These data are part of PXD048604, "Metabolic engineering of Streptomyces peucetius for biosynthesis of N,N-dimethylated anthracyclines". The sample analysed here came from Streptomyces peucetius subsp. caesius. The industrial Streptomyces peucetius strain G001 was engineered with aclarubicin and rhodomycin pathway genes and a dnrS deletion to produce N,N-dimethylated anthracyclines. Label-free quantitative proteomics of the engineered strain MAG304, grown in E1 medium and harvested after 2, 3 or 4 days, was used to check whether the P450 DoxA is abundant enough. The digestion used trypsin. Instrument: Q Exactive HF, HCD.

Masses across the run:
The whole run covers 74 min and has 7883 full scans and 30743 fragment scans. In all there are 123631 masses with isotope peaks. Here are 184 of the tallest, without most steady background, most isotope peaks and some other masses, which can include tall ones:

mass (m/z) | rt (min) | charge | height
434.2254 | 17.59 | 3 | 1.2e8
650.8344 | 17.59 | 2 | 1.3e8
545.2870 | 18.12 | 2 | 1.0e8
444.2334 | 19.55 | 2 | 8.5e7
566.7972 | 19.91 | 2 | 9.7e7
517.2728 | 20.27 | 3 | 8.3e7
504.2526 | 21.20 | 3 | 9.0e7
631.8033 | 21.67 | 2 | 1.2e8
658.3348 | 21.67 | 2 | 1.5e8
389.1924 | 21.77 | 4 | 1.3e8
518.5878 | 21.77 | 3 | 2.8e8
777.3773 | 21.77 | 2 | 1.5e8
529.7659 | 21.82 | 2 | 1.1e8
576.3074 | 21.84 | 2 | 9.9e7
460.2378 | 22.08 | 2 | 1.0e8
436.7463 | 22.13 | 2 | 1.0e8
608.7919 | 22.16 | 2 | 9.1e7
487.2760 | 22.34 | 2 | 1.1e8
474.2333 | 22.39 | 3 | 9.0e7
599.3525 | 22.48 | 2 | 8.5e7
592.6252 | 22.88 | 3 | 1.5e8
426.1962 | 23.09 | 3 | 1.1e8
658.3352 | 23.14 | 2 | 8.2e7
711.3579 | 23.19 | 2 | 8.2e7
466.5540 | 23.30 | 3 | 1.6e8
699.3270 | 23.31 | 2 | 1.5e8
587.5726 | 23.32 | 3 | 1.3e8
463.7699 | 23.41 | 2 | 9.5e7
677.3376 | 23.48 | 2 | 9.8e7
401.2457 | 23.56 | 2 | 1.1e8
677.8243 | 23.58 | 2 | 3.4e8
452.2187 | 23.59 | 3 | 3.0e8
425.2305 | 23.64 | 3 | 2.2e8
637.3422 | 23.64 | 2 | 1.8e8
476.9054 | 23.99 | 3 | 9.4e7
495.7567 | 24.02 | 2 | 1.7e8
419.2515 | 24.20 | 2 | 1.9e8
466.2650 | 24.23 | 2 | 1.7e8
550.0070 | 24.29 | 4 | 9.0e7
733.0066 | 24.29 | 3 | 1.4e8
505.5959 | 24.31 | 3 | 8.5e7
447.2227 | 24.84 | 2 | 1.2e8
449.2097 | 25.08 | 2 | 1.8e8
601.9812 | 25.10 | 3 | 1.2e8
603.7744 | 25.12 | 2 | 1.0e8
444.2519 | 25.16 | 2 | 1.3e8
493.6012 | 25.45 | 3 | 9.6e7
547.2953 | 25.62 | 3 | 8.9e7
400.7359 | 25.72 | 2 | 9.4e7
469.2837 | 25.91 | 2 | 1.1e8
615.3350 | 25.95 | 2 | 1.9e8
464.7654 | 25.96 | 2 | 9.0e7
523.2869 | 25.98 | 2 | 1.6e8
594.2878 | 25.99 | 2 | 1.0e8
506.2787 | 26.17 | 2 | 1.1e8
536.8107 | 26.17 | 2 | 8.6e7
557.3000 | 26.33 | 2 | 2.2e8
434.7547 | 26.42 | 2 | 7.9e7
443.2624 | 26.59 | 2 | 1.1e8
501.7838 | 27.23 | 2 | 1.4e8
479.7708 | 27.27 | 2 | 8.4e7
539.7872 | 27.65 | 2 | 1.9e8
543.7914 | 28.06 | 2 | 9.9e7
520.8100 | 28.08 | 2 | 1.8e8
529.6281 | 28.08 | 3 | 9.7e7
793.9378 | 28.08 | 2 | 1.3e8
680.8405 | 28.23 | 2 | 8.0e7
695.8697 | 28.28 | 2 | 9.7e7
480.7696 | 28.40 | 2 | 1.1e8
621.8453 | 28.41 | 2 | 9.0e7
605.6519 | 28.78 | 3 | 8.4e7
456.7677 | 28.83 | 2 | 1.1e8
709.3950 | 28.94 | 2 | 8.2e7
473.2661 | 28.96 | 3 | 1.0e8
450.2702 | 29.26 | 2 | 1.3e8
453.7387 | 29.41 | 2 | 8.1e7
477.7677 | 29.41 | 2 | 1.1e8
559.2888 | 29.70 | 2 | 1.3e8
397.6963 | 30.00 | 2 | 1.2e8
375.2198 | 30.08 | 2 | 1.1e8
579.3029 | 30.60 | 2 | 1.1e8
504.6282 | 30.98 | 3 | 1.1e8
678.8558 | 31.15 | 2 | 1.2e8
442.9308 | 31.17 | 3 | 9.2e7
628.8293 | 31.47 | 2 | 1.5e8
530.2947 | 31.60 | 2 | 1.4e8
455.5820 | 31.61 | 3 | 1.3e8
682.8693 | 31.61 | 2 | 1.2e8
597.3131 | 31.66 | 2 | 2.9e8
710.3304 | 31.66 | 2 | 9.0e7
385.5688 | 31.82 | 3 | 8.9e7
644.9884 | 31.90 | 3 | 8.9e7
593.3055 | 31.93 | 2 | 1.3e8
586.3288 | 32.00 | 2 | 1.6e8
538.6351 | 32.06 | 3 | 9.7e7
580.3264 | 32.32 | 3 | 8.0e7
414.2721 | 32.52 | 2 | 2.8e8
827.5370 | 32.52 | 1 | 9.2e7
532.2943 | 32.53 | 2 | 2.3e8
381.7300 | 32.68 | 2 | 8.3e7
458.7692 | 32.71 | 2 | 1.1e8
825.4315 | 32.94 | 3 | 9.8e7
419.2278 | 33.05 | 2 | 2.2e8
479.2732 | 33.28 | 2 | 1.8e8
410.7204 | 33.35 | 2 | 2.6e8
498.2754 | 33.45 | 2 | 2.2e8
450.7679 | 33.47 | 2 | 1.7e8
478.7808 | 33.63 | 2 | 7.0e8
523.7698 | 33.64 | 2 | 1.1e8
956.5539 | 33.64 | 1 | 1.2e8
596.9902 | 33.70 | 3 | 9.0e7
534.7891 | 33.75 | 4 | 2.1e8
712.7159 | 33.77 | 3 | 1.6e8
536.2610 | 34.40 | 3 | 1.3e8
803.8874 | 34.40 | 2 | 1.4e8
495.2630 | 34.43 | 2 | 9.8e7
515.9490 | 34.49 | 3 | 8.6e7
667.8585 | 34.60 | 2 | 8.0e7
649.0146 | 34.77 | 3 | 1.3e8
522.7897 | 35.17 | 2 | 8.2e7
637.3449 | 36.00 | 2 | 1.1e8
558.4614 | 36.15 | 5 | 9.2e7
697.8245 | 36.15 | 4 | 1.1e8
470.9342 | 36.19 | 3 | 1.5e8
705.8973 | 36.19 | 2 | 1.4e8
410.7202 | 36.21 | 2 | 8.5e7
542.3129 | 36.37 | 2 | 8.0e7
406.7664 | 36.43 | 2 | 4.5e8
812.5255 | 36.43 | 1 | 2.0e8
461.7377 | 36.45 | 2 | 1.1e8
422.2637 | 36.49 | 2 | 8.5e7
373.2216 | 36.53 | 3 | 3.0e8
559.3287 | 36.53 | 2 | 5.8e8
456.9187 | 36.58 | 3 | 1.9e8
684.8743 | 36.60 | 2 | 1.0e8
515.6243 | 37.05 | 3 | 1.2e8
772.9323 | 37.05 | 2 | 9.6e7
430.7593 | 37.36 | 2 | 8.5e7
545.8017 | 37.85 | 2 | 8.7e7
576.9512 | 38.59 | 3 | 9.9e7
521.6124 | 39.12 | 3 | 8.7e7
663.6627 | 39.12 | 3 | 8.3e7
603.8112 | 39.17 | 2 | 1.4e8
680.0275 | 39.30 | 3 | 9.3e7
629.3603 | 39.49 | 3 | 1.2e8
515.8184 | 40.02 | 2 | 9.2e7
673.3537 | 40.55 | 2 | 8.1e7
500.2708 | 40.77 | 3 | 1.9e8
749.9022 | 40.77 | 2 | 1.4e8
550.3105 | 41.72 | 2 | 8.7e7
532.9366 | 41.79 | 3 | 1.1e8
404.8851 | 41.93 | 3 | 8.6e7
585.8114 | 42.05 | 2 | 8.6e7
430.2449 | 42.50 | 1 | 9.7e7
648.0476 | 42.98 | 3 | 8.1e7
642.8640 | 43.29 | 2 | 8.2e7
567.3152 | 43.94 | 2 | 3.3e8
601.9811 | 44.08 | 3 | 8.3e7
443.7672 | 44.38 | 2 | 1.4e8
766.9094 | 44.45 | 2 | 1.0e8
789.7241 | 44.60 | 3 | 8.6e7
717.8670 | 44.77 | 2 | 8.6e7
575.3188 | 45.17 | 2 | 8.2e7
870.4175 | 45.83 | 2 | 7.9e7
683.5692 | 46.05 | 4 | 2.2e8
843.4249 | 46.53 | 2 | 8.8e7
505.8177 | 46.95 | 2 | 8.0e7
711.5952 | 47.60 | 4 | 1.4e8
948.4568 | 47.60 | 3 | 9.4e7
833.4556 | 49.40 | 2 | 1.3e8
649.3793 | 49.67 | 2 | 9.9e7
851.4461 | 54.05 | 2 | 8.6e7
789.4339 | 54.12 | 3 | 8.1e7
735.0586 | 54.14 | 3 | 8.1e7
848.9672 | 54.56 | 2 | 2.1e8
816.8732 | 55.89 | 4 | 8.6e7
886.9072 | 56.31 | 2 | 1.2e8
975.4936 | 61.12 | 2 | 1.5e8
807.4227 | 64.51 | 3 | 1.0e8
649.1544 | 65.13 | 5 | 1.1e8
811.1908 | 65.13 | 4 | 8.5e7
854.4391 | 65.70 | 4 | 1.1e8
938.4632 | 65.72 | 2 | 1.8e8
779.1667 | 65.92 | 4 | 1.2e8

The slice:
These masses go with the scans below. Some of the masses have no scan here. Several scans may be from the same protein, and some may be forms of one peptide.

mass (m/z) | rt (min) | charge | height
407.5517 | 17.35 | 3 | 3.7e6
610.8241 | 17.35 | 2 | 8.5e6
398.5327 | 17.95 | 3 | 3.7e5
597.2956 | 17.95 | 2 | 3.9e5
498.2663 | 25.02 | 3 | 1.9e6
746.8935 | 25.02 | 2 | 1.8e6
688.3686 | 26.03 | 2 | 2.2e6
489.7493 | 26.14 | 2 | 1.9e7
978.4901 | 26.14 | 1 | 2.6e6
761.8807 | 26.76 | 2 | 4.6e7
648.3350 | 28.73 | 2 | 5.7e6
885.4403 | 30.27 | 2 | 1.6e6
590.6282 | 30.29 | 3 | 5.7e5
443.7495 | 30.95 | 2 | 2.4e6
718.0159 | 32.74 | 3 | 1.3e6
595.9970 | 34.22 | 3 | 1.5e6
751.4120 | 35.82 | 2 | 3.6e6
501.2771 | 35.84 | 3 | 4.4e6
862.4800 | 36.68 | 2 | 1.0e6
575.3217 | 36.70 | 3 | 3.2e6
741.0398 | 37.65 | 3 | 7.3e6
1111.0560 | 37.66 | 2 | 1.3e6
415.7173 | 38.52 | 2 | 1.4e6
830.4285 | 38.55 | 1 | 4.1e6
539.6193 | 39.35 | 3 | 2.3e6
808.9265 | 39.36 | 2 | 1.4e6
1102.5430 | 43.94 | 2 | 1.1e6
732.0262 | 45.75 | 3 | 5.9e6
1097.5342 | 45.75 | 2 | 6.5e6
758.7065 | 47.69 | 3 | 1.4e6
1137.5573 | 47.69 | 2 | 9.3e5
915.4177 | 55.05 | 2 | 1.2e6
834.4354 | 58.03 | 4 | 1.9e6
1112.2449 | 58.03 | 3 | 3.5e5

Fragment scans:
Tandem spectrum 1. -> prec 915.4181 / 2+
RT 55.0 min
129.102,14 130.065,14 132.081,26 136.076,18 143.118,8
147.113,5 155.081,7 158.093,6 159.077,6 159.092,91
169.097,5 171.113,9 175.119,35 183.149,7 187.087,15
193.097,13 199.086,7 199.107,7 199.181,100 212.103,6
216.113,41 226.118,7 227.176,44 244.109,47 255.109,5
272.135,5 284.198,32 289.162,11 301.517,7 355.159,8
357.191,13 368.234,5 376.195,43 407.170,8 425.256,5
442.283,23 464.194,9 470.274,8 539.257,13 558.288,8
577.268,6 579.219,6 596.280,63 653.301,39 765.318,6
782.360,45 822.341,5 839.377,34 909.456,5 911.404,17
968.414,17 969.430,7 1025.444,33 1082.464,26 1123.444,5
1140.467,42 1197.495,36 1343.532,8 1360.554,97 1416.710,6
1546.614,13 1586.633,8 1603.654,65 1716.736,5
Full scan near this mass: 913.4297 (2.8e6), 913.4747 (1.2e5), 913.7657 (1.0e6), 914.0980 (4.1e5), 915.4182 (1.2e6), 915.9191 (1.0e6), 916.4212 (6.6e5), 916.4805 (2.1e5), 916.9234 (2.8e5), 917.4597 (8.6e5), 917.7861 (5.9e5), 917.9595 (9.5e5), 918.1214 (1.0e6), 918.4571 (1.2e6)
Ions assigned: no ion series assigned
Hits: unassigned

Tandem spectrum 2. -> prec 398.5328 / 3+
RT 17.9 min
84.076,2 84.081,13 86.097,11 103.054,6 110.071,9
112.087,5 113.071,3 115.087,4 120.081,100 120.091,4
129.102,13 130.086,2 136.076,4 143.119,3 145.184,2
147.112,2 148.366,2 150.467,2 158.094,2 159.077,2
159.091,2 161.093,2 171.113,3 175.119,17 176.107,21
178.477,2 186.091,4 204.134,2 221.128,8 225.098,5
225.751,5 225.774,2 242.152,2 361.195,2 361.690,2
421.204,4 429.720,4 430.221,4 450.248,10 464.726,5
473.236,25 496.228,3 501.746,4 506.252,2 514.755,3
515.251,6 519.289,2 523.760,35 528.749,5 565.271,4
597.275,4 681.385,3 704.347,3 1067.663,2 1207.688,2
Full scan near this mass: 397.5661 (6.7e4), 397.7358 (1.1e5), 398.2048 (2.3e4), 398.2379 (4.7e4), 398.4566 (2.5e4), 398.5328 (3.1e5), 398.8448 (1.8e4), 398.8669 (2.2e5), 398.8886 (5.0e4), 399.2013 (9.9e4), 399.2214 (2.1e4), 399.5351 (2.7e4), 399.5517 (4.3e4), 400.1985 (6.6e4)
Ions assigned: 175.12 y1, 450.25 y3, 565.27 y4, 361.20 y5^2+, 429.72 y6^2+, 473.24 y7^2+, 523.76 y8^2+, 158.09 y1-NH3, 704.35 y5-NH3, 421.20 y6-NH3^2+, 464.73 y7-NH3^2+, 514.76 y8-H2O^2+, 515.25 y8-NH3^2+, 221.13 a2, 225.10 internal SH, 496.23 internal SHRD, 110.07 immonium H, 112.09 immonium R-NH3, 120.08 immonium F
Hits:
* FTSHRDFQR	very strong, 99%
Protein: TIGR03936 family radical SAM-associated protein (OGH68_11820, A0ABY6I802)

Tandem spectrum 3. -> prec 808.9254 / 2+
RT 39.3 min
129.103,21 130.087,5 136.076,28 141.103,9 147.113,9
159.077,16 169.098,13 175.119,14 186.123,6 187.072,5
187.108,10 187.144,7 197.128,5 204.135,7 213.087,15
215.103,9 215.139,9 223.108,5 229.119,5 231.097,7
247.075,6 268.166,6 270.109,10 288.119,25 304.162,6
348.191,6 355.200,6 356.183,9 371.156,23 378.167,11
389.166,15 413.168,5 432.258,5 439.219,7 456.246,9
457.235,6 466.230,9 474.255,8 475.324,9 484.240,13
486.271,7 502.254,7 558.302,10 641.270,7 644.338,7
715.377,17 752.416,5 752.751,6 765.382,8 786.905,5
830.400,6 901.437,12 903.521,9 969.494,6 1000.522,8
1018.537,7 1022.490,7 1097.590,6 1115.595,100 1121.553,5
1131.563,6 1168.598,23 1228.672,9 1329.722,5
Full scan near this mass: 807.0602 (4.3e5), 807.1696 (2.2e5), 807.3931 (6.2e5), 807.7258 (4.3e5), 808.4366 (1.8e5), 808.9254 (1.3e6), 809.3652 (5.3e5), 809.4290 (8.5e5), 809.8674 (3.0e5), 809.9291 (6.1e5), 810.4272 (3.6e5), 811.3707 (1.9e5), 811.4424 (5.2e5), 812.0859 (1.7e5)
Ions assigned: 147.11 y1, 475.32 y4, 903.52 y8, 1018.54 y9, 1115.60 y10, 558.30 y10^2+, 1228.67 y11, 1329.72 y12, 159.08 b2, 288.12 b3, 389.17 b4, 502.25 b5, 129.10 y1-H2O, 130.09 y1-NH3, 1000.52 y9-H2O, 1097.59 y10-H2O, 270.11 b3-H2O, 371.16 b4-H2O, 484.24 b5-H2O, 474.26 a5, 187.07 internal GE, 187.14 internal TL-CO, 197.13 internal TL-H2O, 213.09 internal PD, 215.14 internal TL, 229.12 internal LD, 231.10 internal ET, 413.17 internal PDAE
Hits:
* TGETLPDAELDSLKK	very strong, 99%

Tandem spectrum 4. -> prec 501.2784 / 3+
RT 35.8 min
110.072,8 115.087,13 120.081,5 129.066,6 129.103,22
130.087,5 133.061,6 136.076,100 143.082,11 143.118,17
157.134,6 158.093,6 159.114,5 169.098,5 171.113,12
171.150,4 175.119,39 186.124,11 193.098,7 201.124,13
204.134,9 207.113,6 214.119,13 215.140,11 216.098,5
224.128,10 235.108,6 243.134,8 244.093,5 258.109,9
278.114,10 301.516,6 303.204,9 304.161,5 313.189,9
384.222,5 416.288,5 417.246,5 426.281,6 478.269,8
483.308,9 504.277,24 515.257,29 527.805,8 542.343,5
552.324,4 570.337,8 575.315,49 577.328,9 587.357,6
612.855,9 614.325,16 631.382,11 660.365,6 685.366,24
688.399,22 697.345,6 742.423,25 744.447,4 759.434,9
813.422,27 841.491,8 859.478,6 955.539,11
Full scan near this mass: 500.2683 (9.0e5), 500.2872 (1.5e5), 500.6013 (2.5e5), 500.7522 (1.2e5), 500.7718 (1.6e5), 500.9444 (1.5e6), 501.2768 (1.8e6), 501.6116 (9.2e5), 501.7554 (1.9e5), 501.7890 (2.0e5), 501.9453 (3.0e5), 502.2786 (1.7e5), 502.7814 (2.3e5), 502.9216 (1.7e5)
Ions assigned: 175.12 y1, 304.16 y2, 515.26 y4, 614.33 y5, 742.42 y6, 841.49 y7, 955.54 y8, 478.27 y8^2+, 527.81 y9^2+, 612.86 y11^2+, 278.11 b3, 158.09 y1-NH3, 313.19 internal VVN, 384.22 internal AVVN, 136.08 immonium Y
Hits:
* GGYAVVNVKVPNER	very strong, 99%
Protein: YcnI family protein (OGH68_18250, A0ABY6I8G4)

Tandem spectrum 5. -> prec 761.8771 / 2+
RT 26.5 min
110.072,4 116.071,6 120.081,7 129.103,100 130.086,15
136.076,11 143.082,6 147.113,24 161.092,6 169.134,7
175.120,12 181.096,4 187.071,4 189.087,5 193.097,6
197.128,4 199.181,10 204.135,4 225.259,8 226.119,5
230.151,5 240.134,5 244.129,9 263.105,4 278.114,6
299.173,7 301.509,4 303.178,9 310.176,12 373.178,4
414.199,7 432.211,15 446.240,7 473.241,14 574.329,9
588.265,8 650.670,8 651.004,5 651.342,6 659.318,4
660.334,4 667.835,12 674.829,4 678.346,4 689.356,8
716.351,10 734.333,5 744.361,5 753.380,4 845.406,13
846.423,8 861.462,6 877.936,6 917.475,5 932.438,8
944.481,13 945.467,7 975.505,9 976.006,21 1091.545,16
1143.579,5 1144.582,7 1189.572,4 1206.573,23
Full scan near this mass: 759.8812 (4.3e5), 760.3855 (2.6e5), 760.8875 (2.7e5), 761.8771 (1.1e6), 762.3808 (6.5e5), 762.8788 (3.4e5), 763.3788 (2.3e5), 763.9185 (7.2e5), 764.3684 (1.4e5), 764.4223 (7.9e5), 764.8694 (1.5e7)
Ions assigned: 147.11 y1, 310.18 y2, 473.24 y3, 588.27 y4, 845.41 y6, 944.48 y7, 1091.55 y8, 1206.57 y9, 667.84 y10^2+, 189.09 b2, 432.21 b4, 678.35 b6, 129.10 y1-H2O, 130.09 y1-NH3, 659.32 y10-NH3^2+, 299.17 b3-H2O, 414.20 b4-H2O, 660.33 b6-H2O, 917.48 b8-H2O, 161.09 a2, 120.08 immonium F, 136.08 immonium Y
Hits:
* STKDFVEKDYYK	very strong, 99%
Protein: Chaperone protein DnaJ (dnaJ, A0ABY6IC53)

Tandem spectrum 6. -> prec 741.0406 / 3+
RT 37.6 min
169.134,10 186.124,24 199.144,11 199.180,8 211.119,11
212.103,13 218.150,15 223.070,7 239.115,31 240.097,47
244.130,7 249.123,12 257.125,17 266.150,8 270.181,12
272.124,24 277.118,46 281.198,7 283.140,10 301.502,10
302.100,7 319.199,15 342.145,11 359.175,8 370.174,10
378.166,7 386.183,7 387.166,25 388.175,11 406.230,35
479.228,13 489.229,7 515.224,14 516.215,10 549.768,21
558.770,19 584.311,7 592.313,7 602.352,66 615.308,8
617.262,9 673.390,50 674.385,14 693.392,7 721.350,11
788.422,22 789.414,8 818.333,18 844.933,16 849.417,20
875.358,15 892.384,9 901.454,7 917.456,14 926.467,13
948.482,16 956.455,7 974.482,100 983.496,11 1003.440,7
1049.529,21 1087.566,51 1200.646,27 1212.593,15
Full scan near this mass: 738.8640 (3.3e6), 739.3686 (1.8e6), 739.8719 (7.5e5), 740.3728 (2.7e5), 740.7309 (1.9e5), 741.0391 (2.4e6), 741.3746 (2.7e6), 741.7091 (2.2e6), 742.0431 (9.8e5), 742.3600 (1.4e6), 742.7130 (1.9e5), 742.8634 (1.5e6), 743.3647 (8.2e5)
Ions assigned: 218.15 y2, 319.20 y3, 406.23 y4, 602.35 y6, 673.39 y7, 788.42 y8, 917.46 y9, 974.48 y10, 1087.57 y11, 1200.65 y12, 693.39 y14^2+, 844.93 y17^2+, 257.13 b2, 479.23 y10-NH3^2+, 592.31 y12-NH3^2+, 239.12 b2-H2O, 240.10 b2-NH3, 386.18 b3-H2O, 387.17 b3-NH3, 515.22 b4-H2O, 516.22 b4-NH3, 617.26 b5-NH3, 818.33 b7-H2O, 875.36 b8-H2O, 558.77 b10-H2O^2+, 615.31 b11-H2O^2+, 186.12 internal GK, 249.12 internal FE-CO, 277.12 internal FE, 302.10 internal GED, 378.17 internal FET
Hits:
* QQFETSDGKLLGEDAPVSTAK	very strong, 99%

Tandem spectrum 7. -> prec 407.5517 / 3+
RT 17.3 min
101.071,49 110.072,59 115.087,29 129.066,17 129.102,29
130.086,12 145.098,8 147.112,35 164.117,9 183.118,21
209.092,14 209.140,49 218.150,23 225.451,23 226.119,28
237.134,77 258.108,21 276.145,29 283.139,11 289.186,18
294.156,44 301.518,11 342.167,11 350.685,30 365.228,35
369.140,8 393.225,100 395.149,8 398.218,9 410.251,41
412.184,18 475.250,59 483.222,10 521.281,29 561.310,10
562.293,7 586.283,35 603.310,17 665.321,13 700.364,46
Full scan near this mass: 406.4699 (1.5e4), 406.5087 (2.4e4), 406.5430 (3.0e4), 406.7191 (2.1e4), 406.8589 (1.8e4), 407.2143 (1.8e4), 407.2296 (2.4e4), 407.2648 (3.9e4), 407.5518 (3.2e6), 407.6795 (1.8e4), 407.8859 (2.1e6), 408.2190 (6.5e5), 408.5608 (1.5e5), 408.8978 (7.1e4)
Ions assigned: 147.11 y1, 218.15 y2, 289.19 y3, 145.10 y3^2+, 475.25 y5, 603.31 y6, 700.36 y7, 350.69 y7^2+, 237.13 b2, 294.16 b3, 393.23 b4, 521.28 b5, 129.10 y1-H2O, 130.09 y1-NH3, 586.28 y6-NH3, 342.17 y7-NH3^2+, 276.15 b3-H2O, 209.14 a2, 365.23 a4, 226.12 internal QP, 258.11 internal GEA, 283.14 internal PQG, 412.18 internal PQGE, 483.22 internal PQGEA, 101.07 immonium Q, 110.07 immonium H
Hits:
* HVGVQPQGEAAK	very strong, 99%
Protein: YcnI family protein (OGH68_18250, A0ABY6I8G4)

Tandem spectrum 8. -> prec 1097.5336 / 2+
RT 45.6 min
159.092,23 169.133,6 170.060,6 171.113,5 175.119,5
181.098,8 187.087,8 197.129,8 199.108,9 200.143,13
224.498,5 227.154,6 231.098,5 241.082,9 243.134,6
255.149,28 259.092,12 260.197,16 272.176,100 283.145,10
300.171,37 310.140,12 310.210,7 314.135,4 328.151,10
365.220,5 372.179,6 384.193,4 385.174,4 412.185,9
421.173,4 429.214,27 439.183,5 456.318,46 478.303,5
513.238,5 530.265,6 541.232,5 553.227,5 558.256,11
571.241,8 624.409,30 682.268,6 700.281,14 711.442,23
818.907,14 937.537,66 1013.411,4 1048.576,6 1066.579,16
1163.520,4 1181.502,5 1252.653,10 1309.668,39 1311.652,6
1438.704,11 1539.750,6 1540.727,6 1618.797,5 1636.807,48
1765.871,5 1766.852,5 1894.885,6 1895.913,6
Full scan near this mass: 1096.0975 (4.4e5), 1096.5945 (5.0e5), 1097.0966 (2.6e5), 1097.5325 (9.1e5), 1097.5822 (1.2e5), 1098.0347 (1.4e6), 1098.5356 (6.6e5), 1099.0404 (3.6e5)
Ions assigned: 260.20 y2, 456.32 y4, 624.41 y6, 711.44 y7, 937.54 y9, 1066.58 y10, 1252.65 y12, 1309.67 y13, 1438.70 y14, 1539.75 y15, 1636.81 y16, 818.91 y16^2+, 1894.89 y18, 300.17 b2, 429.21 b3, 558.26 b4, 1048.58 y10-H2O, 1618.80 y16-H2O, 272.18 a2, 530.27 a4, 169.13 internal PV-CO, 171.11 internal PT-CO, 181.10 internal PT-H2O, 197.13 internal PV, 199.11 internal PT, 231.10 internal TE, 241.08 internal EE-H2O, 243.13 internal IE, 259.09 internal EE, 310.14 internal EPT-H2O, 310.21 internal PVL, 314.14 internal PES, 328.15 internal EPT, 365.22 internal PAPV, 372.18 internal IEE, 385.17 internal PTEG, 478.30 internal PAPVL, 571.24 internal PTEGGE, 159.09 immonium W
Hits:
* WIEEPTEGGEEPESPAPVLK	very strong, 99%
Protein: YcnI family protein (OGH68_18250, A0ABY6I8G4)

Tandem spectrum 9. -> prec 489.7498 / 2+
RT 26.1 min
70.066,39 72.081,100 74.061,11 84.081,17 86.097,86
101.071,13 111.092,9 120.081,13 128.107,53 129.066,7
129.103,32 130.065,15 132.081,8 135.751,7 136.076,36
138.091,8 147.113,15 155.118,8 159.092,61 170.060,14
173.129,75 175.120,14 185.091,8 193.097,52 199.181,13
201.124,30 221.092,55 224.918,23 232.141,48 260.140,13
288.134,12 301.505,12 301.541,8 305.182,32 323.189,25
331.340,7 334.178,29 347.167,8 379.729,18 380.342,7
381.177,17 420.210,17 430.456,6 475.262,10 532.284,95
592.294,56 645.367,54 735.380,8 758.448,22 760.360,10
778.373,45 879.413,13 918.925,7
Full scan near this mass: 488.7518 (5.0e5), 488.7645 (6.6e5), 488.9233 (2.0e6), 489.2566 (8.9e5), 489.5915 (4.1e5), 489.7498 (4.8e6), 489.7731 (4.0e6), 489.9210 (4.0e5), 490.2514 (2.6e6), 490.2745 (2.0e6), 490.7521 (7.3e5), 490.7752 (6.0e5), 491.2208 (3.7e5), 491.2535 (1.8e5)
Ions assigned: 147.11 y1, 305.18 y3, 420.21 y4, 592.29 y6, 778.37 y7, 879.41 y8, 201.12 b2, 129.10 y1-H2O, 288.13 y6-NH3^2+, 760.36 y7-H2O, 381.18 y7-NH3^2+, 173.13 a2, 72.08 immonium V, 74.06 immonium T, 84.08 immonium K-NH3, 159.09 immonium W
Hits:
* VTWTADGTK	very strong, 99%
Protein: YcnI family protein (OGH68_18250, A0ABY6I8G4)

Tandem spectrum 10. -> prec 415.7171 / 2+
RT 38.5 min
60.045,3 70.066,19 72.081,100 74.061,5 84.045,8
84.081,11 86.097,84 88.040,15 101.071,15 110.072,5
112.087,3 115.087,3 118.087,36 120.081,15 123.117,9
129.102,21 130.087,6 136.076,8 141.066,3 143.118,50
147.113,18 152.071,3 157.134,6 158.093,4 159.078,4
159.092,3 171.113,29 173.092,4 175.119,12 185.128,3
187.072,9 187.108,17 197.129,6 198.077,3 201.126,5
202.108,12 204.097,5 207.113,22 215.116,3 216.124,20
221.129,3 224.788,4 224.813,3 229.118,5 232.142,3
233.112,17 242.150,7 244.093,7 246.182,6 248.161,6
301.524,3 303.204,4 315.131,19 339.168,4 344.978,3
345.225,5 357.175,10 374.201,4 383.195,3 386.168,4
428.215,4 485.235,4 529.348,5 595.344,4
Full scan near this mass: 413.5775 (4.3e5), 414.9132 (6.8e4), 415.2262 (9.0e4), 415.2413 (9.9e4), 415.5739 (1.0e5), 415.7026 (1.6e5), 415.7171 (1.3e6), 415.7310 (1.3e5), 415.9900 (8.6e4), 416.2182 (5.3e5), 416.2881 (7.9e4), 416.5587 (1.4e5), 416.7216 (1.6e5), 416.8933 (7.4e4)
Ions assigned: 118.09 y1, 233.11 y2, 171.11 b2, 242.15 b3, 357.18 b4, 485.24 b5, 339.17 b4-H2O, 143.12 a2, 159.08 internal AD-CO, 187.07 internal AD, 229.12 internal LD, 244.09 internal DQ, 315.13 internal ADQ, 428.22 internal ADQL, 72.08 immonium V, 84.05 immonium Q-NH3, 86.10 immonium L/I, 88.04 immonium D, 101.07 immonium Q
Hits:
* AVADQLDV	very strong, 98%

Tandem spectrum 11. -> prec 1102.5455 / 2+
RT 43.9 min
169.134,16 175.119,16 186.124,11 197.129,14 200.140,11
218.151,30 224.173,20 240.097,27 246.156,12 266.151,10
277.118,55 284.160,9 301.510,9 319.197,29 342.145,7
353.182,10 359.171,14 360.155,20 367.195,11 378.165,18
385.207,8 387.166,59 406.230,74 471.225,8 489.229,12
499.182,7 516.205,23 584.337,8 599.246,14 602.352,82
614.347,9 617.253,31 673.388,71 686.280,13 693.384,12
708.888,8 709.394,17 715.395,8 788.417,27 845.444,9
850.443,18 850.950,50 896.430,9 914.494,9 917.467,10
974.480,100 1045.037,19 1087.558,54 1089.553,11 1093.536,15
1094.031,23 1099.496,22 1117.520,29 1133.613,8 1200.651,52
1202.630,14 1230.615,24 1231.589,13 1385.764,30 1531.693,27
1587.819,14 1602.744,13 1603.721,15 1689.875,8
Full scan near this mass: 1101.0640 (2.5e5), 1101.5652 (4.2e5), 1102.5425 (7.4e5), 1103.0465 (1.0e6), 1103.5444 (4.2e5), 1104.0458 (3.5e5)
Compared with scan 6, this peptide measures about 17.02 Da lighter. Recurring here: scan 6's y6, y7, y8, y9, y10, y11, y12 and y14^2+. Moved by the same mass: scan 6's b2 to 240.10.
Ions assigned: 218.15 y2, 319.20 y3, 406.23 y4, 602.35 y6, 673.39 y7, 788.42 y8, 917.47 y9, 974.48 y10, 1087.56 y11, 1200.65 y12, 1385.76 y14, 693.38 y14^2+, 1587.82 y16, 240.10 b2, 387.17 b3, 516.21 b4, 617.25 b5, 1117.52 b10, 1230.62 b11, 1531.69 b14, 1602.74 b15, 200.14 y2-H2O, 584.34 y6-H2O, 499.18 b4-NH3, 599.25 b5-H2O, 686.28 b6-H2O, 1099.50 b10-H2O, 359.17 a3, 1093.54 precursor-H2O^2+, 1094.03 precursor-NH3^2+, 169.13 internal PV-CO, 186.12 internal GK, 197.13 internal PV, 266.15 internal PVS-H2O, 277.12 internal FE, 284.16 internal PVS, 360.16 internal FET-H2O, 378.17 internal FET, 385.21 internal PVST
Hits:
* [Gln->pyro-Glu]-QQFETSDGKLLGEDAPVSTAK	very strong, 99%

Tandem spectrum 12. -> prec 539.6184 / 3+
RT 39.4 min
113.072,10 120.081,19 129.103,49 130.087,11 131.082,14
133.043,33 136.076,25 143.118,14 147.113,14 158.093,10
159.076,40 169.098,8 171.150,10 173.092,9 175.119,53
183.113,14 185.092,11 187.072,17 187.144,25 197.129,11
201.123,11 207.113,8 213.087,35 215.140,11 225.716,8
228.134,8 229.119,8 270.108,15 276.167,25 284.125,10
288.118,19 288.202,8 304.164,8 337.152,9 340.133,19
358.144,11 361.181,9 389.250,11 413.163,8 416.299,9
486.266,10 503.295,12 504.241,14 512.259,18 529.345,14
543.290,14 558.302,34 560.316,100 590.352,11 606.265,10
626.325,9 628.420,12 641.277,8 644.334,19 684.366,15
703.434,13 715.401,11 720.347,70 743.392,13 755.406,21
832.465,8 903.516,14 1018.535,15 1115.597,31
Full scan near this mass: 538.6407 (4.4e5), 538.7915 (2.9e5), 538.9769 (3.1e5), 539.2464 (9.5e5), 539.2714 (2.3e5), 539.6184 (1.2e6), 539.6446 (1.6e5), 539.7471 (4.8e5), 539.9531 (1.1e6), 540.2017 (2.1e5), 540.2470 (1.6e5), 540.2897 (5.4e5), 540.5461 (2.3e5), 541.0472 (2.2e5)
Same neutral mass as scan 3, in a different charge state and at about the same time. Shared peaks include that scan's b2, b3, y1, y8, y9, y10 and y10^2+.
Ions assigned: 147.11 y1, 590.35 y5, 703.43 y6, 903.52 y8, 1018.54 y9, 1115.60 y10, 558.30 y10^2+, 159.08 b2, 288.12 b3, 129.10 y1-H2O, 130.09 y1-NH3, 270.11 b3-H2O, 131.08 a2, 284.13 internal PDA, 641.28 internal PDAELD
Hits:
* TGETLPDAELDSLKK	very strong, 99%

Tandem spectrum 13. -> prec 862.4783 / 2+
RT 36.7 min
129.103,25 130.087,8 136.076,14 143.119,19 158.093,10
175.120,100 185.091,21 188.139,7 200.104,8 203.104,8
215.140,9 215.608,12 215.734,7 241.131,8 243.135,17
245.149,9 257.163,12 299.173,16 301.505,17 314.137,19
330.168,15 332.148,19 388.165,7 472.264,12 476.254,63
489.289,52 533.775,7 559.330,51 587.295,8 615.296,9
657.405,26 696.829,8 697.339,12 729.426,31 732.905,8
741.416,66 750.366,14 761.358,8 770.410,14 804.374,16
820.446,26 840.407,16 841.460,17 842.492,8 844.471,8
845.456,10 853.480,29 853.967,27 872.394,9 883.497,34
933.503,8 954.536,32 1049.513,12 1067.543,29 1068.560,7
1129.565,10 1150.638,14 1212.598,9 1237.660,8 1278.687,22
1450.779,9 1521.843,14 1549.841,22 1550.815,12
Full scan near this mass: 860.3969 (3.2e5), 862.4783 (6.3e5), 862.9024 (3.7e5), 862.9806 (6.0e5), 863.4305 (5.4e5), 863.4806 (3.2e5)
Ions assigned: 175.12 y1, 657.41 y7, 883.50 y9, 954.54 y10, 741.42 y16^2+, 243.14 b2, 330.17 b3, 770.41 b8, 841.46 b9, 1067.54 b11, 1237.66 b13, 1450.78 b16, 1549.84 b17, 158.09 y1-NH3, 257.16 y2-NH3, 1150.64 y12-NH3, 1278.69 y14-NH3, 732.91 y16-NH3^2+, 215.14 a2, 1521.84 a17, 853.48 precursor-H2O^2+, 853.97 precursor-NH3^2+
Hits:
* IESVGAGRAPEGLGGVVR	strong, 90%

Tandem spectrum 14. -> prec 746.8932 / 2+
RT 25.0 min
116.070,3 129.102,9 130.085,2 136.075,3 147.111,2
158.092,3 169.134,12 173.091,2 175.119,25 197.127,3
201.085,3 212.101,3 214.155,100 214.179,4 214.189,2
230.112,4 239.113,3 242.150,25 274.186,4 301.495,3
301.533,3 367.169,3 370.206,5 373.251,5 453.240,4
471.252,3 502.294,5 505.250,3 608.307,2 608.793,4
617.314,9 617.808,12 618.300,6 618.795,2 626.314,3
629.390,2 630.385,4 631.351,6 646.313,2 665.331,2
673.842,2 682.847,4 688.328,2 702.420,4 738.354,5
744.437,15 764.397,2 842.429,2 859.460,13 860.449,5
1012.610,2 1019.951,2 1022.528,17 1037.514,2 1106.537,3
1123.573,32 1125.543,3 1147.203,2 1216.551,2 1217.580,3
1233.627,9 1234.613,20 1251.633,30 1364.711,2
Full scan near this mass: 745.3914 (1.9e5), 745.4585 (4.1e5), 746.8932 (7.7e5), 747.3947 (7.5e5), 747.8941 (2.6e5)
Ions assigned: 175.12 y1, 274.19 y2, 373.25 y3, 502.29 y4, 630.39 y5, 744.44 y6, 859.46 y7, 1022.53 y8, 1123.57 y9, 1251.63 y10, 626.31 y10^2+, 1364.71 y11, 242.15 b2, 370.21 b3, 471.25 b4, 158.09 y1-NH3, 842.43 y7-NH3, 1106.54 y9-NH3, 1233.63 y10-H2O, 1234.61 y10-NH3, 617.31 y10-H2O^2+, 617.81 y10-NH3^2+, 453.24 b4-H2O, 214.16 a2, 212.10 internal QT-H2O, 230.11 internal QT, 136.08 immonium Y
Hits:
* [Carbamidomethyl]-AIQTYDNKEVVR	strong, 85%
Protein: YcnI family protein (OGH68_18250, A0ABY6I8G4)

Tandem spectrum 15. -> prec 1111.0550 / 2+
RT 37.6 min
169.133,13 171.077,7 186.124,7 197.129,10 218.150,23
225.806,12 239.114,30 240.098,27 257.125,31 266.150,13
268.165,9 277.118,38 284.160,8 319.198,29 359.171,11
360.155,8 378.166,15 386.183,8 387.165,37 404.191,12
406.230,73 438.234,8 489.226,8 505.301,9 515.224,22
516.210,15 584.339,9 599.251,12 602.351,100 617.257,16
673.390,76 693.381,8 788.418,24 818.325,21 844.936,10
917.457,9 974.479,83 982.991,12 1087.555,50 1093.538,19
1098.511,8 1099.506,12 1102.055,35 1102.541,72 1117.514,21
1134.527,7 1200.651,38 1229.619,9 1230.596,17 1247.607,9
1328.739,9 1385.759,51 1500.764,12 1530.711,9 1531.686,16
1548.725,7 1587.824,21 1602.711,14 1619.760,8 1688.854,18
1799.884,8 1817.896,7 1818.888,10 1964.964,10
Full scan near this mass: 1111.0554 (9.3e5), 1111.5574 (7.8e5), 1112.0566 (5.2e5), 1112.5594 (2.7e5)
Same neutral mass as scan 6, at another charge and at about the same time. Recurring here: scan 6's y7, y8, y9, y10, y11, y12, y14^2+ and y17^2+.
Ions assigned: 218.15 y2, 319.20 y3, 406.23 y4, 505.30 y5, 602.35 y6, 673.39 y7, 788.42 y8, 917.46 y9, 974.48 y10, 1087.56 y11, 1200.65 y12, 1328.74 y13, 1385.76 y14, 693.38 y14^2+, 1500.76 y15, 1587.82 y16, 1688.85 y17, 844.94 y17^2+, 1817.90 y18, 1964.96 y19, 982.99 y19^2+, 257.13 b2, 404.19 b3, 1134.53 b10, 1247.61 b11, 1548.73 b14, 1619.76 b15, 584.34 y6-H2O, 1799.88 y18-H2O, 239.11 b2-H2O, 240.10 b2-NH3, 386.18 b3-H2O, 387.17 b3-NH3, 515.22 b4-H2O, 516.21 b4-NH3, 617.26 b5-NH3, 818.33 b7-H2O, 1117.51 b10-NH3, 1229.62 b11-H2O, 1230.60 b11-NH3, 1530.71 b14-H2O, 1531.69 b14-NH3, 1602.71 b15-NH3, 1102.06 precursor-H2O^2+, 1102.54 precursor-NH3^2+, 169.13 internal PV-CO, 186.12 internal GK, 197.13 internal PV, 266.15 internal PVS-H2O, 268.17 internal APV, 277.12 internal FE, 284.16 internal PVS, 360.16 internal FET-H2O, 378.17 internal FET, 1818.89 y18 isotope
Hits:
* QQFETSDGKLLGEDAPVSTAK	very strong, 99%

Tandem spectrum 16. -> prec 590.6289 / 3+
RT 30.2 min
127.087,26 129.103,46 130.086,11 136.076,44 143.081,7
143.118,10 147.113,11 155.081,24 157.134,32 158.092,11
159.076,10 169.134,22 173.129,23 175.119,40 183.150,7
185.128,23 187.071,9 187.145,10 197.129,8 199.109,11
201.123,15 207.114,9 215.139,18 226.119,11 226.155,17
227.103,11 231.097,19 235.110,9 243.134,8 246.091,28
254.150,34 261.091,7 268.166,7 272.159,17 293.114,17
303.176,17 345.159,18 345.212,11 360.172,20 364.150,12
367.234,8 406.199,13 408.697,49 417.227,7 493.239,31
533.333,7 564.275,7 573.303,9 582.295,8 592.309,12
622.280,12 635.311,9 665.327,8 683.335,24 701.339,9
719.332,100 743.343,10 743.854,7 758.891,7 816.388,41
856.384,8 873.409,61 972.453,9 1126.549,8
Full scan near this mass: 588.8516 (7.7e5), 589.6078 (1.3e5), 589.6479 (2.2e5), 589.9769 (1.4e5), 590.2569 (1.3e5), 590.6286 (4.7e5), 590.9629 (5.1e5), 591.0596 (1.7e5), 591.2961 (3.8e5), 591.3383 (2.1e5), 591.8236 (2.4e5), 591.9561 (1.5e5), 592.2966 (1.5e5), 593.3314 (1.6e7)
Ions assigned: 175.12 y1, 493.24 y5, 622.28 y6, 719.33 y7, 360.17 y7^2+, 816.39 y8, 408.70 y8^2+, 873.41 y9, 1126.55 y12, 185.13 b2, 158.09 y1-NH3, 856.38 y9-NH3, 268.17 b3-H2O, 683.34 b8-H2O, 157.13 a2, 127.09 internal GP-CO, 155.08 internal GP, 159.08 internal TG, 169.13 internal PV-CO, 187.15 internal LT-CO, 197.13 internal PV, 199.11 internal PE-CO, 215.14 internal LT, 226.12 internal AGP, 227.10 internal PE, 231.10 internal TE, 254.15 internal GPV
Hits:
* ALTETGAGPVGPPESSGSR	very strong, 99%

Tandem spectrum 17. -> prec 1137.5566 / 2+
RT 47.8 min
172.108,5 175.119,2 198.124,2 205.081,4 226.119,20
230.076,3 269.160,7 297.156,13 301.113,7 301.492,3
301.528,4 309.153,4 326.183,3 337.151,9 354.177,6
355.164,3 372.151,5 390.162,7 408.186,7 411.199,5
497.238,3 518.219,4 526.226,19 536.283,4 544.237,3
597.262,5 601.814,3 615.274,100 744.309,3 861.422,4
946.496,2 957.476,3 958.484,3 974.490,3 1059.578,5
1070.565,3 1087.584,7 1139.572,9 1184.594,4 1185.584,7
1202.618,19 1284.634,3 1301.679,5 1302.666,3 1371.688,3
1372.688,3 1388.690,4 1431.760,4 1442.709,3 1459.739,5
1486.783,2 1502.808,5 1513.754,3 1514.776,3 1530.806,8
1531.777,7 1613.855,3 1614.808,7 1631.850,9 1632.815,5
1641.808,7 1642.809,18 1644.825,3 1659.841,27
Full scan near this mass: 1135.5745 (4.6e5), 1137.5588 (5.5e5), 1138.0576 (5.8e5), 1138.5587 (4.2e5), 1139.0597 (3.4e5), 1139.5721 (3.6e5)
Ions assigned: 205.08 y2, 390.16 y5, 518.22 y7, 615.27 y8, 744.31 y9, 861.42 b7, 974.49 b8, 1087.58 b9, 1202.62 b10, 1301.68 b11, 1388.69 b12, 1459.74 b13, 1530.81 b14, 1659.84 b15, 301.11 y4-H2O, 372.15 y5-H2O, 597.26 y8-H2O, 957.48 b8-NH3, 1070.57 b9-NH3, 1184.59 b10-H2O, 1185.58 b10-NH3, 1284.63 b11-NH3, 1371.69 b12-NH3, 1442.71 b13-NH3, 1513.75 b14-NH3, 1641.81 b15-H2O, 1642.81 b15-NH3, 172.11 a2, 1431.76 a13, 226.12 internal PGA, 230.08 internal GGD, 297.16 internal PGAA, 354.18 internal PGAAG, 411.20 internal PGAAGG, 958.48 b8-NH3 isotope, 1372.69 b12-NH3 isotope
Hits:
* QAVDRYQLLDVSAAEPGAAGGDA	very strong, 99%

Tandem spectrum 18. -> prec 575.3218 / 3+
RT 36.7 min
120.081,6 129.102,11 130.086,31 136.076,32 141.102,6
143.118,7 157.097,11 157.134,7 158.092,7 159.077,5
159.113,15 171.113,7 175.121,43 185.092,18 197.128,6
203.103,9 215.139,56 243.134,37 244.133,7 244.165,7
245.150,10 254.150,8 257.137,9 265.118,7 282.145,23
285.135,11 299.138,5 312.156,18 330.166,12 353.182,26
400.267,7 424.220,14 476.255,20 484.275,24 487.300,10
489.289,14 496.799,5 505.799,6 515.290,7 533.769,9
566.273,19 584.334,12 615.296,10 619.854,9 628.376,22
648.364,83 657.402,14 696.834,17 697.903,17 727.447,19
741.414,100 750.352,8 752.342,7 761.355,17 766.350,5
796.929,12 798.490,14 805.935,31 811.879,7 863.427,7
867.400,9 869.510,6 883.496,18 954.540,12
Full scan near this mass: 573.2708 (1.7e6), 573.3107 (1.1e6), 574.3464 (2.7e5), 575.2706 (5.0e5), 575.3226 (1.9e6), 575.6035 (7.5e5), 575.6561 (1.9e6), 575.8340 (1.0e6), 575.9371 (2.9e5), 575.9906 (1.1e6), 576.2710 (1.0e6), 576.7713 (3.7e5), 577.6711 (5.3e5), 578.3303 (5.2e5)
The same neutral mass as scan 13, in a different charge state and at about the same time. Recurring here: scan 13's b2, b3, y1, y7, y9, y10 and y16^2+.
Ions assigned: 175.12 y1, 487.30 y5, 657.40 y7, 883.50 y9, 954.54 y10, 584.33 y12^2+, 619.85 y13^2+, 648.36 y14^2+, 697.90 y15^2+, 741.41 y16^2+, 805.94 y17^2+, 243.13 b2, 330.17 b3, 158.09 y1-NH3, 796.93 y17-H2O^2+, 312.16 b3-H2O, 215.14 a2, 129.10 internal VG-CO, 143.12 internal GL-CO, 157.10 internal VG, 171.11 internal GL
Hits:
* IESVGAGRAPEGLGGVVR	very strong, 99%

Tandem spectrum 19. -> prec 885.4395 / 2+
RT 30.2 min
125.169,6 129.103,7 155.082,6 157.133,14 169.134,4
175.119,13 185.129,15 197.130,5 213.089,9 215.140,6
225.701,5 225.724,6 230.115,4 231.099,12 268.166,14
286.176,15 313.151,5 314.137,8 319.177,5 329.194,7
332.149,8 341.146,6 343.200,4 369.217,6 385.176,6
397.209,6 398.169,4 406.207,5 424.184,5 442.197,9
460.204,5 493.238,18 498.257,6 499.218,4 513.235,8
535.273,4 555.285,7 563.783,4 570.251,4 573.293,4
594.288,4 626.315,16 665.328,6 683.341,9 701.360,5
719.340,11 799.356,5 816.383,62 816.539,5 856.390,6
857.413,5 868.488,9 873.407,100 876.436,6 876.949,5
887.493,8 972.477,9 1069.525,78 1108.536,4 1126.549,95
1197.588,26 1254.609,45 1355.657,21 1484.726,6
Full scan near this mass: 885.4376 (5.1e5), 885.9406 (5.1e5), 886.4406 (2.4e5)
Same neutral mass as scan 16, in a different charge state and at about the same time. Recurring here: that scan's b2, y1, y5, y7, y8, y9 and y12.
Ions assigned: 175.12 y1, 319.18 y3, 406.21 y4, 493.24 y5, 719.34 y7, 816.38 y8, 873.41 y9, 972.48 y10, 1069.53 y11, 535.27 y11^2+, 1126.55 y12, 563.78 y12^2+, 1197.59 y13, 1254.61 y14, 1355.66 y15, 1484.73 y16, 185.13 b2, 286.18 b3, 573.29 b6, 701.36 b8, 799.36 y8-NH3, 856.39 y9-NH3, 1108.54 y12-H2O, 268.17 b3-H2O, 397.21 b4-H2O, 498.26 b5-H2O, 555.29 b6-H2O, 626.32 b7-H2O, 683.34 b8-H2O, 157.13 a2, 876.44 precursor-H2O^2+, 155.08 internal GP, 169.13 internal PV-CO, 197.13 internal PV, 213.09 internal TE-H2O, 215.14 internal LT, 230.12 internal TGA, 231.10 internal TE, 314.14 internal PES, 332.15 internal TET
Hits:
* ALTETGAGPVGPPESSGSR	very strong, 99%

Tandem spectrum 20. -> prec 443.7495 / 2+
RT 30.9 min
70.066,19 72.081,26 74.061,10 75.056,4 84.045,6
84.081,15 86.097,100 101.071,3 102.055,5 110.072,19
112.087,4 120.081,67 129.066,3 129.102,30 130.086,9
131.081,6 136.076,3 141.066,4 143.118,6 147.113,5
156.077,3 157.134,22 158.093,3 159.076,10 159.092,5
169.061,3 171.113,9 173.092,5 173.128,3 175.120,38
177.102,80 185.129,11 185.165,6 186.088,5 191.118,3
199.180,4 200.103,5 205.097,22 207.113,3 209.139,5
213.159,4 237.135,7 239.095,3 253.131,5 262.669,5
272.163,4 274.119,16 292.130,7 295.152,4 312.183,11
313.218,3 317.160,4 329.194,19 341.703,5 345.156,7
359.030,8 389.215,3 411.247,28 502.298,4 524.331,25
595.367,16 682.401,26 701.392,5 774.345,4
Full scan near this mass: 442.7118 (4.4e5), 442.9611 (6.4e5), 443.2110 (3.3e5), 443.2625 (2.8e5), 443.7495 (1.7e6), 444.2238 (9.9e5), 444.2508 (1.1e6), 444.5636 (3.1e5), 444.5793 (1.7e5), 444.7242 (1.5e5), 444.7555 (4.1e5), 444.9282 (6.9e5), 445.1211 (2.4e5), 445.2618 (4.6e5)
Ions assigned: 175.12 y1, 411.25 y3, 524.33 y4, 262.67 y4^2+, 595.37 y5, 682.40 y6, 341.70 y6^2+, 205.10 b2, 292.13 b3, 158.09 y1-NH3, 295.15 y2-NH3, 274.12 b3-H2O, 345.16 b4-H2O, 177.10 a2, 131.08 internal SA-CO, 141.07 internal SA-H2O, 157.13 internal AL-CO, 159.08 internal SA, 185.13 internal AL, 185.17 internal LV-CO, 209.14 internal VH-CO, 213.16 internal LV, 237.14 internal VH, 272.16 internal SAL, 72.08 immonium V, 86.10 immonium L/I, 110.07 immonium H, 112.09 immonium R-NH3, 120.08 immonium F
Hits:
* GFSALVHR	very strong, 99%

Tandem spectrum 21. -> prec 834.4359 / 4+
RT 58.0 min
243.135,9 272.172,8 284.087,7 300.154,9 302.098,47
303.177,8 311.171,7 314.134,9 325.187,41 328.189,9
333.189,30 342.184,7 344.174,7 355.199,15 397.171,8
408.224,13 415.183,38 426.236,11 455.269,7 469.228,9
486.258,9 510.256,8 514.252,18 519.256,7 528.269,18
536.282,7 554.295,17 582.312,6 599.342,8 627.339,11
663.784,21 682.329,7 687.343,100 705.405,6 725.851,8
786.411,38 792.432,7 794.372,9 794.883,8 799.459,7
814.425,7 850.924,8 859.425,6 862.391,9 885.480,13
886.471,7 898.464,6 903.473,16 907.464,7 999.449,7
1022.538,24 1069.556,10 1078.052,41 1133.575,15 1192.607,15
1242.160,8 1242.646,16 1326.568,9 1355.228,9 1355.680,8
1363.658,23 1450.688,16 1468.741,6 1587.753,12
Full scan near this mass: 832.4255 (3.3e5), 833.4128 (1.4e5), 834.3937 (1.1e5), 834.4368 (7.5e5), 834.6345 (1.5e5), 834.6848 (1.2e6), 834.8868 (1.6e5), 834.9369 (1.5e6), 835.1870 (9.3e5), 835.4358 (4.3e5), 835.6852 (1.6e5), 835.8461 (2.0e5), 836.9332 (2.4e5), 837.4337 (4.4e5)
Ions assigned: 333.19 y3, 519.26 y5, 687.34 y7, 344.17 y7^2+, 786.41 y8, 885.48 y9, 1022.54 y10, 1363.66 y13, 682.33 y13^2+, 1450.69 y14, 725.85 y14^2+, 1587.75 y15, 794.37 y15^2+, 850.92 y16^2+, 907.46 y17^2+, 1078.05 y20^2+, 1192.61 y22^2+, 903.47 y25^3+, 328.19 b3, 514.25 b5, 627.34 b6, 898.46 y17-H2O^2+, 1133.58 y21-NH3^2+, 486.26 a5, 599.34 a6, 243.14 internal EL, 284.09 internal DGE-H2O, 300.15 internal GEL, 302.10 internal DGE, 314.13 internal SPE, 325.19 internal PQV, 342.18 internal PML, 415.18 internal DGEL, 426.24 internal PQVT, 455.27 internal PMLL, 554.30 internal PQVTQ
Hits:
* LVDGELPQVTQPMLLLHSPEDHVVPAADSAR	very strong, 99%

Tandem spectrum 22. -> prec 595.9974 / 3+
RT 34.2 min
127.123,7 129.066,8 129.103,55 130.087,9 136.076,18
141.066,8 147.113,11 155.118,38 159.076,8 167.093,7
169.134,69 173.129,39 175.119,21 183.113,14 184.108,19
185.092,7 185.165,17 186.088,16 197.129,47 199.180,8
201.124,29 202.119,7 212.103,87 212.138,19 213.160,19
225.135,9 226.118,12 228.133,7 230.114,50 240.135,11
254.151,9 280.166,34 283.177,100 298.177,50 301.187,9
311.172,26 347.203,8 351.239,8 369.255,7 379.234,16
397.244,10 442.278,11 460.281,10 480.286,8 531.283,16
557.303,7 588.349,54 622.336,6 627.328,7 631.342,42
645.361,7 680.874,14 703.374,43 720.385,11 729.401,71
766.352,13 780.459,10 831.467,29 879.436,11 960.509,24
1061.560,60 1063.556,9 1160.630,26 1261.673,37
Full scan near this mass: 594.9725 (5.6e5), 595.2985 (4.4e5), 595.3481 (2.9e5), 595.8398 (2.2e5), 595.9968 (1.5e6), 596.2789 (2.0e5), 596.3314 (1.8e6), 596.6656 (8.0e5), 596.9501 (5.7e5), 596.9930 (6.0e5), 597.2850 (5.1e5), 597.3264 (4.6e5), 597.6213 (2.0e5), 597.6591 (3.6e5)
Ions assigned: no ion series assigned
Hits: no peptide assigned

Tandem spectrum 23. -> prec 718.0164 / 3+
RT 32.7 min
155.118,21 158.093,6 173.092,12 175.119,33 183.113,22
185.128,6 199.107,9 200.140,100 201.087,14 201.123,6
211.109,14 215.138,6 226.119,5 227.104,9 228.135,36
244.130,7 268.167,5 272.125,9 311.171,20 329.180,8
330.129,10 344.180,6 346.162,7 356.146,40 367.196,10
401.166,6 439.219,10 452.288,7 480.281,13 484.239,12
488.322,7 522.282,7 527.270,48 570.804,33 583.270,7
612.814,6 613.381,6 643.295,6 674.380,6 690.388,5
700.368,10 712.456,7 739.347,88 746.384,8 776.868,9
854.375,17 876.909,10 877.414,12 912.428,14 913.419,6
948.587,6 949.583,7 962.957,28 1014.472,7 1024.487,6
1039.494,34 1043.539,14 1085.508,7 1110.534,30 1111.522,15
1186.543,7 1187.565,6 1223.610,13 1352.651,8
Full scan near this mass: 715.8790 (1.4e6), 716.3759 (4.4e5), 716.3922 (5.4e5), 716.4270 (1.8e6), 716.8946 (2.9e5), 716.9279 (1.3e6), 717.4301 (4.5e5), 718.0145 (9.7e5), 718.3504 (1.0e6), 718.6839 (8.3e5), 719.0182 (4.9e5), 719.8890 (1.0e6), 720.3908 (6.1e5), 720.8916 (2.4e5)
Ions assigned: 175.12 y1, 527.27 y4, 739.35 y6, 854.38 y7, 1039.49 y9, 1110.53 y10, 1223.61 y11, 1352.65 y12, 776.87 y14^2+, 876.91 y16^2+, 912.43 y17^2+, 962.96 y18^2+, 228.14 b2, 329.18 b3, 158.09 y1-NH3, 211.11 b2-NH3, 311.17 b3-H2O, 583.27 b6-NH3, 1024.49 b10-H2O, 200.14 a2, 173.09 internal TA, 185.13 internal LA, 201.09 internal AE, 215.14 internal LT, 244.13 internal KD, 272.13 internal AAE, 330.13 internal EAE, 401.17 internal AEAE, 877.41 y16^2+ isotope
Hits:
* NLTAAEAEELAGKDPDSHQR	very strong, 99%

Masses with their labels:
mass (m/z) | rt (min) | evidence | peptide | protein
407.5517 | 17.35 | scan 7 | HVGVQPQGEAAK | YcnI family protein (A0ABY6I8G4)
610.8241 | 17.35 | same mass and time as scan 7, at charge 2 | HVGVQPQGEAAK | YcnI family protein (A0ABY6I8G4)
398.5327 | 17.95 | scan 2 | FTSHRDFQR | TIGR03936 family radical SAM-associated protein (A0ABY6I802)
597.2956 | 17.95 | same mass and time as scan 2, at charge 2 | FTSHRDFQR | TIGR03936 family radical SAM-associated protein (A0ABY6I802)
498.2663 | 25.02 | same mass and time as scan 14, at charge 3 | [Carbamidomethyl]-AIQTYDNKEVVR | YcnI family protein (A0ABY6I8G4)
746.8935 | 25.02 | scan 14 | [Carbamidomethyl]-AIQTYDNKEVVR | YcnI family protein (A0ABY6I8G4)
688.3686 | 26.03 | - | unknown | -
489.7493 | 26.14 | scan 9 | VTWTADGTK | YcnI family protein (A0ABY6I8G4)
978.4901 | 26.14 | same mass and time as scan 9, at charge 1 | VTWTADGTK | YcnI family protein (A0ABY6I8G4)
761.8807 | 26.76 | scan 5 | STKDFVEKDYYK | dnaJ
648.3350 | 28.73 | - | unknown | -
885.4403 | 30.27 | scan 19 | ALTETGAGPVGPPESSGSR | -
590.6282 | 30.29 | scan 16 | ALTETGAGPVGPPESSGSR | -
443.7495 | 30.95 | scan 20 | GFSALVHR | -
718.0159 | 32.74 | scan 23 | NLTAAEAEELAGKDPDSHQR | -
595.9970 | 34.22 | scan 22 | unknown | -
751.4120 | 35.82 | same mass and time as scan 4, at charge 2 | GGYAVVNVKVPNER | YcnI family protein (A0ABY6I8G4)
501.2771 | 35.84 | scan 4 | GGYAVVNVKVPNER | YcnI family protein (A0ABY6I8G4)
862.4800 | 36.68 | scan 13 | IESVGAGRAPEGLGGVVR | -
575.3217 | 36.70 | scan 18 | IESVGAGRAPEGLGGVVR | -
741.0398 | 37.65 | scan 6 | QQFETSDGKLLGEDAPVSTAK | -
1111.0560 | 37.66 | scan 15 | QQFETSDGKLLGEDAPVSTAK | -
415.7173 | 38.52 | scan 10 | AVADQLDV | -
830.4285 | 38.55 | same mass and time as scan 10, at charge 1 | AVADQLDV | -
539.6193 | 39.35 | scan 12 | TGETLPDAELDSLKK | -
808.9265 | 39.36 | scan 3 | TGETLPDAELDSLKK | -
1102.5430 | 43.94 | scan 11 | [Gln->pyro-Glu]-QQFETSDGKLLGEDAPVSTAK | -
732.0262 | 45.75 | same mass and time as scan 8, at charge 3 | WIEEPTEGGEEPESPAPVLK | YcnI family protein (A0ABY6I8G4)
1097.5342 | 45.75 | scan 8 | WIEEPTEGGEEPESPAPVLK | YcnI family protein (A0ABY6I8G4)
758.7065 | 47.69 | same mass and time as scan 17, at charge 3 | QAVDRYQLLDVSAAEPGAAGGDA | -
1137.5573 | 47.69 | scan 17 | QAVDRYQLLDVSAAEPGAAGGDA | -
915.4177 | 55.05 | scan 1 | unknown | -
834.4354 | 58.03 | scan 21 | LVDGELPQVTQPMLLLHSPEDHVVPAADSAR | -
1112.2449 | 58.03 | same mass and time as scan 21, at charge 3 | LVDGELPQVTQPMLLLHSPEDHVVPAADSAR | -

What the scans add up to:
- Scans 4, 7, 8, 9 and 14: 5 peptides of YcnI family protein (OGH68_18250, A0ABY6I8G4). These scans cover residues 27-52, 108-116 and 143-174 of its 247 residues.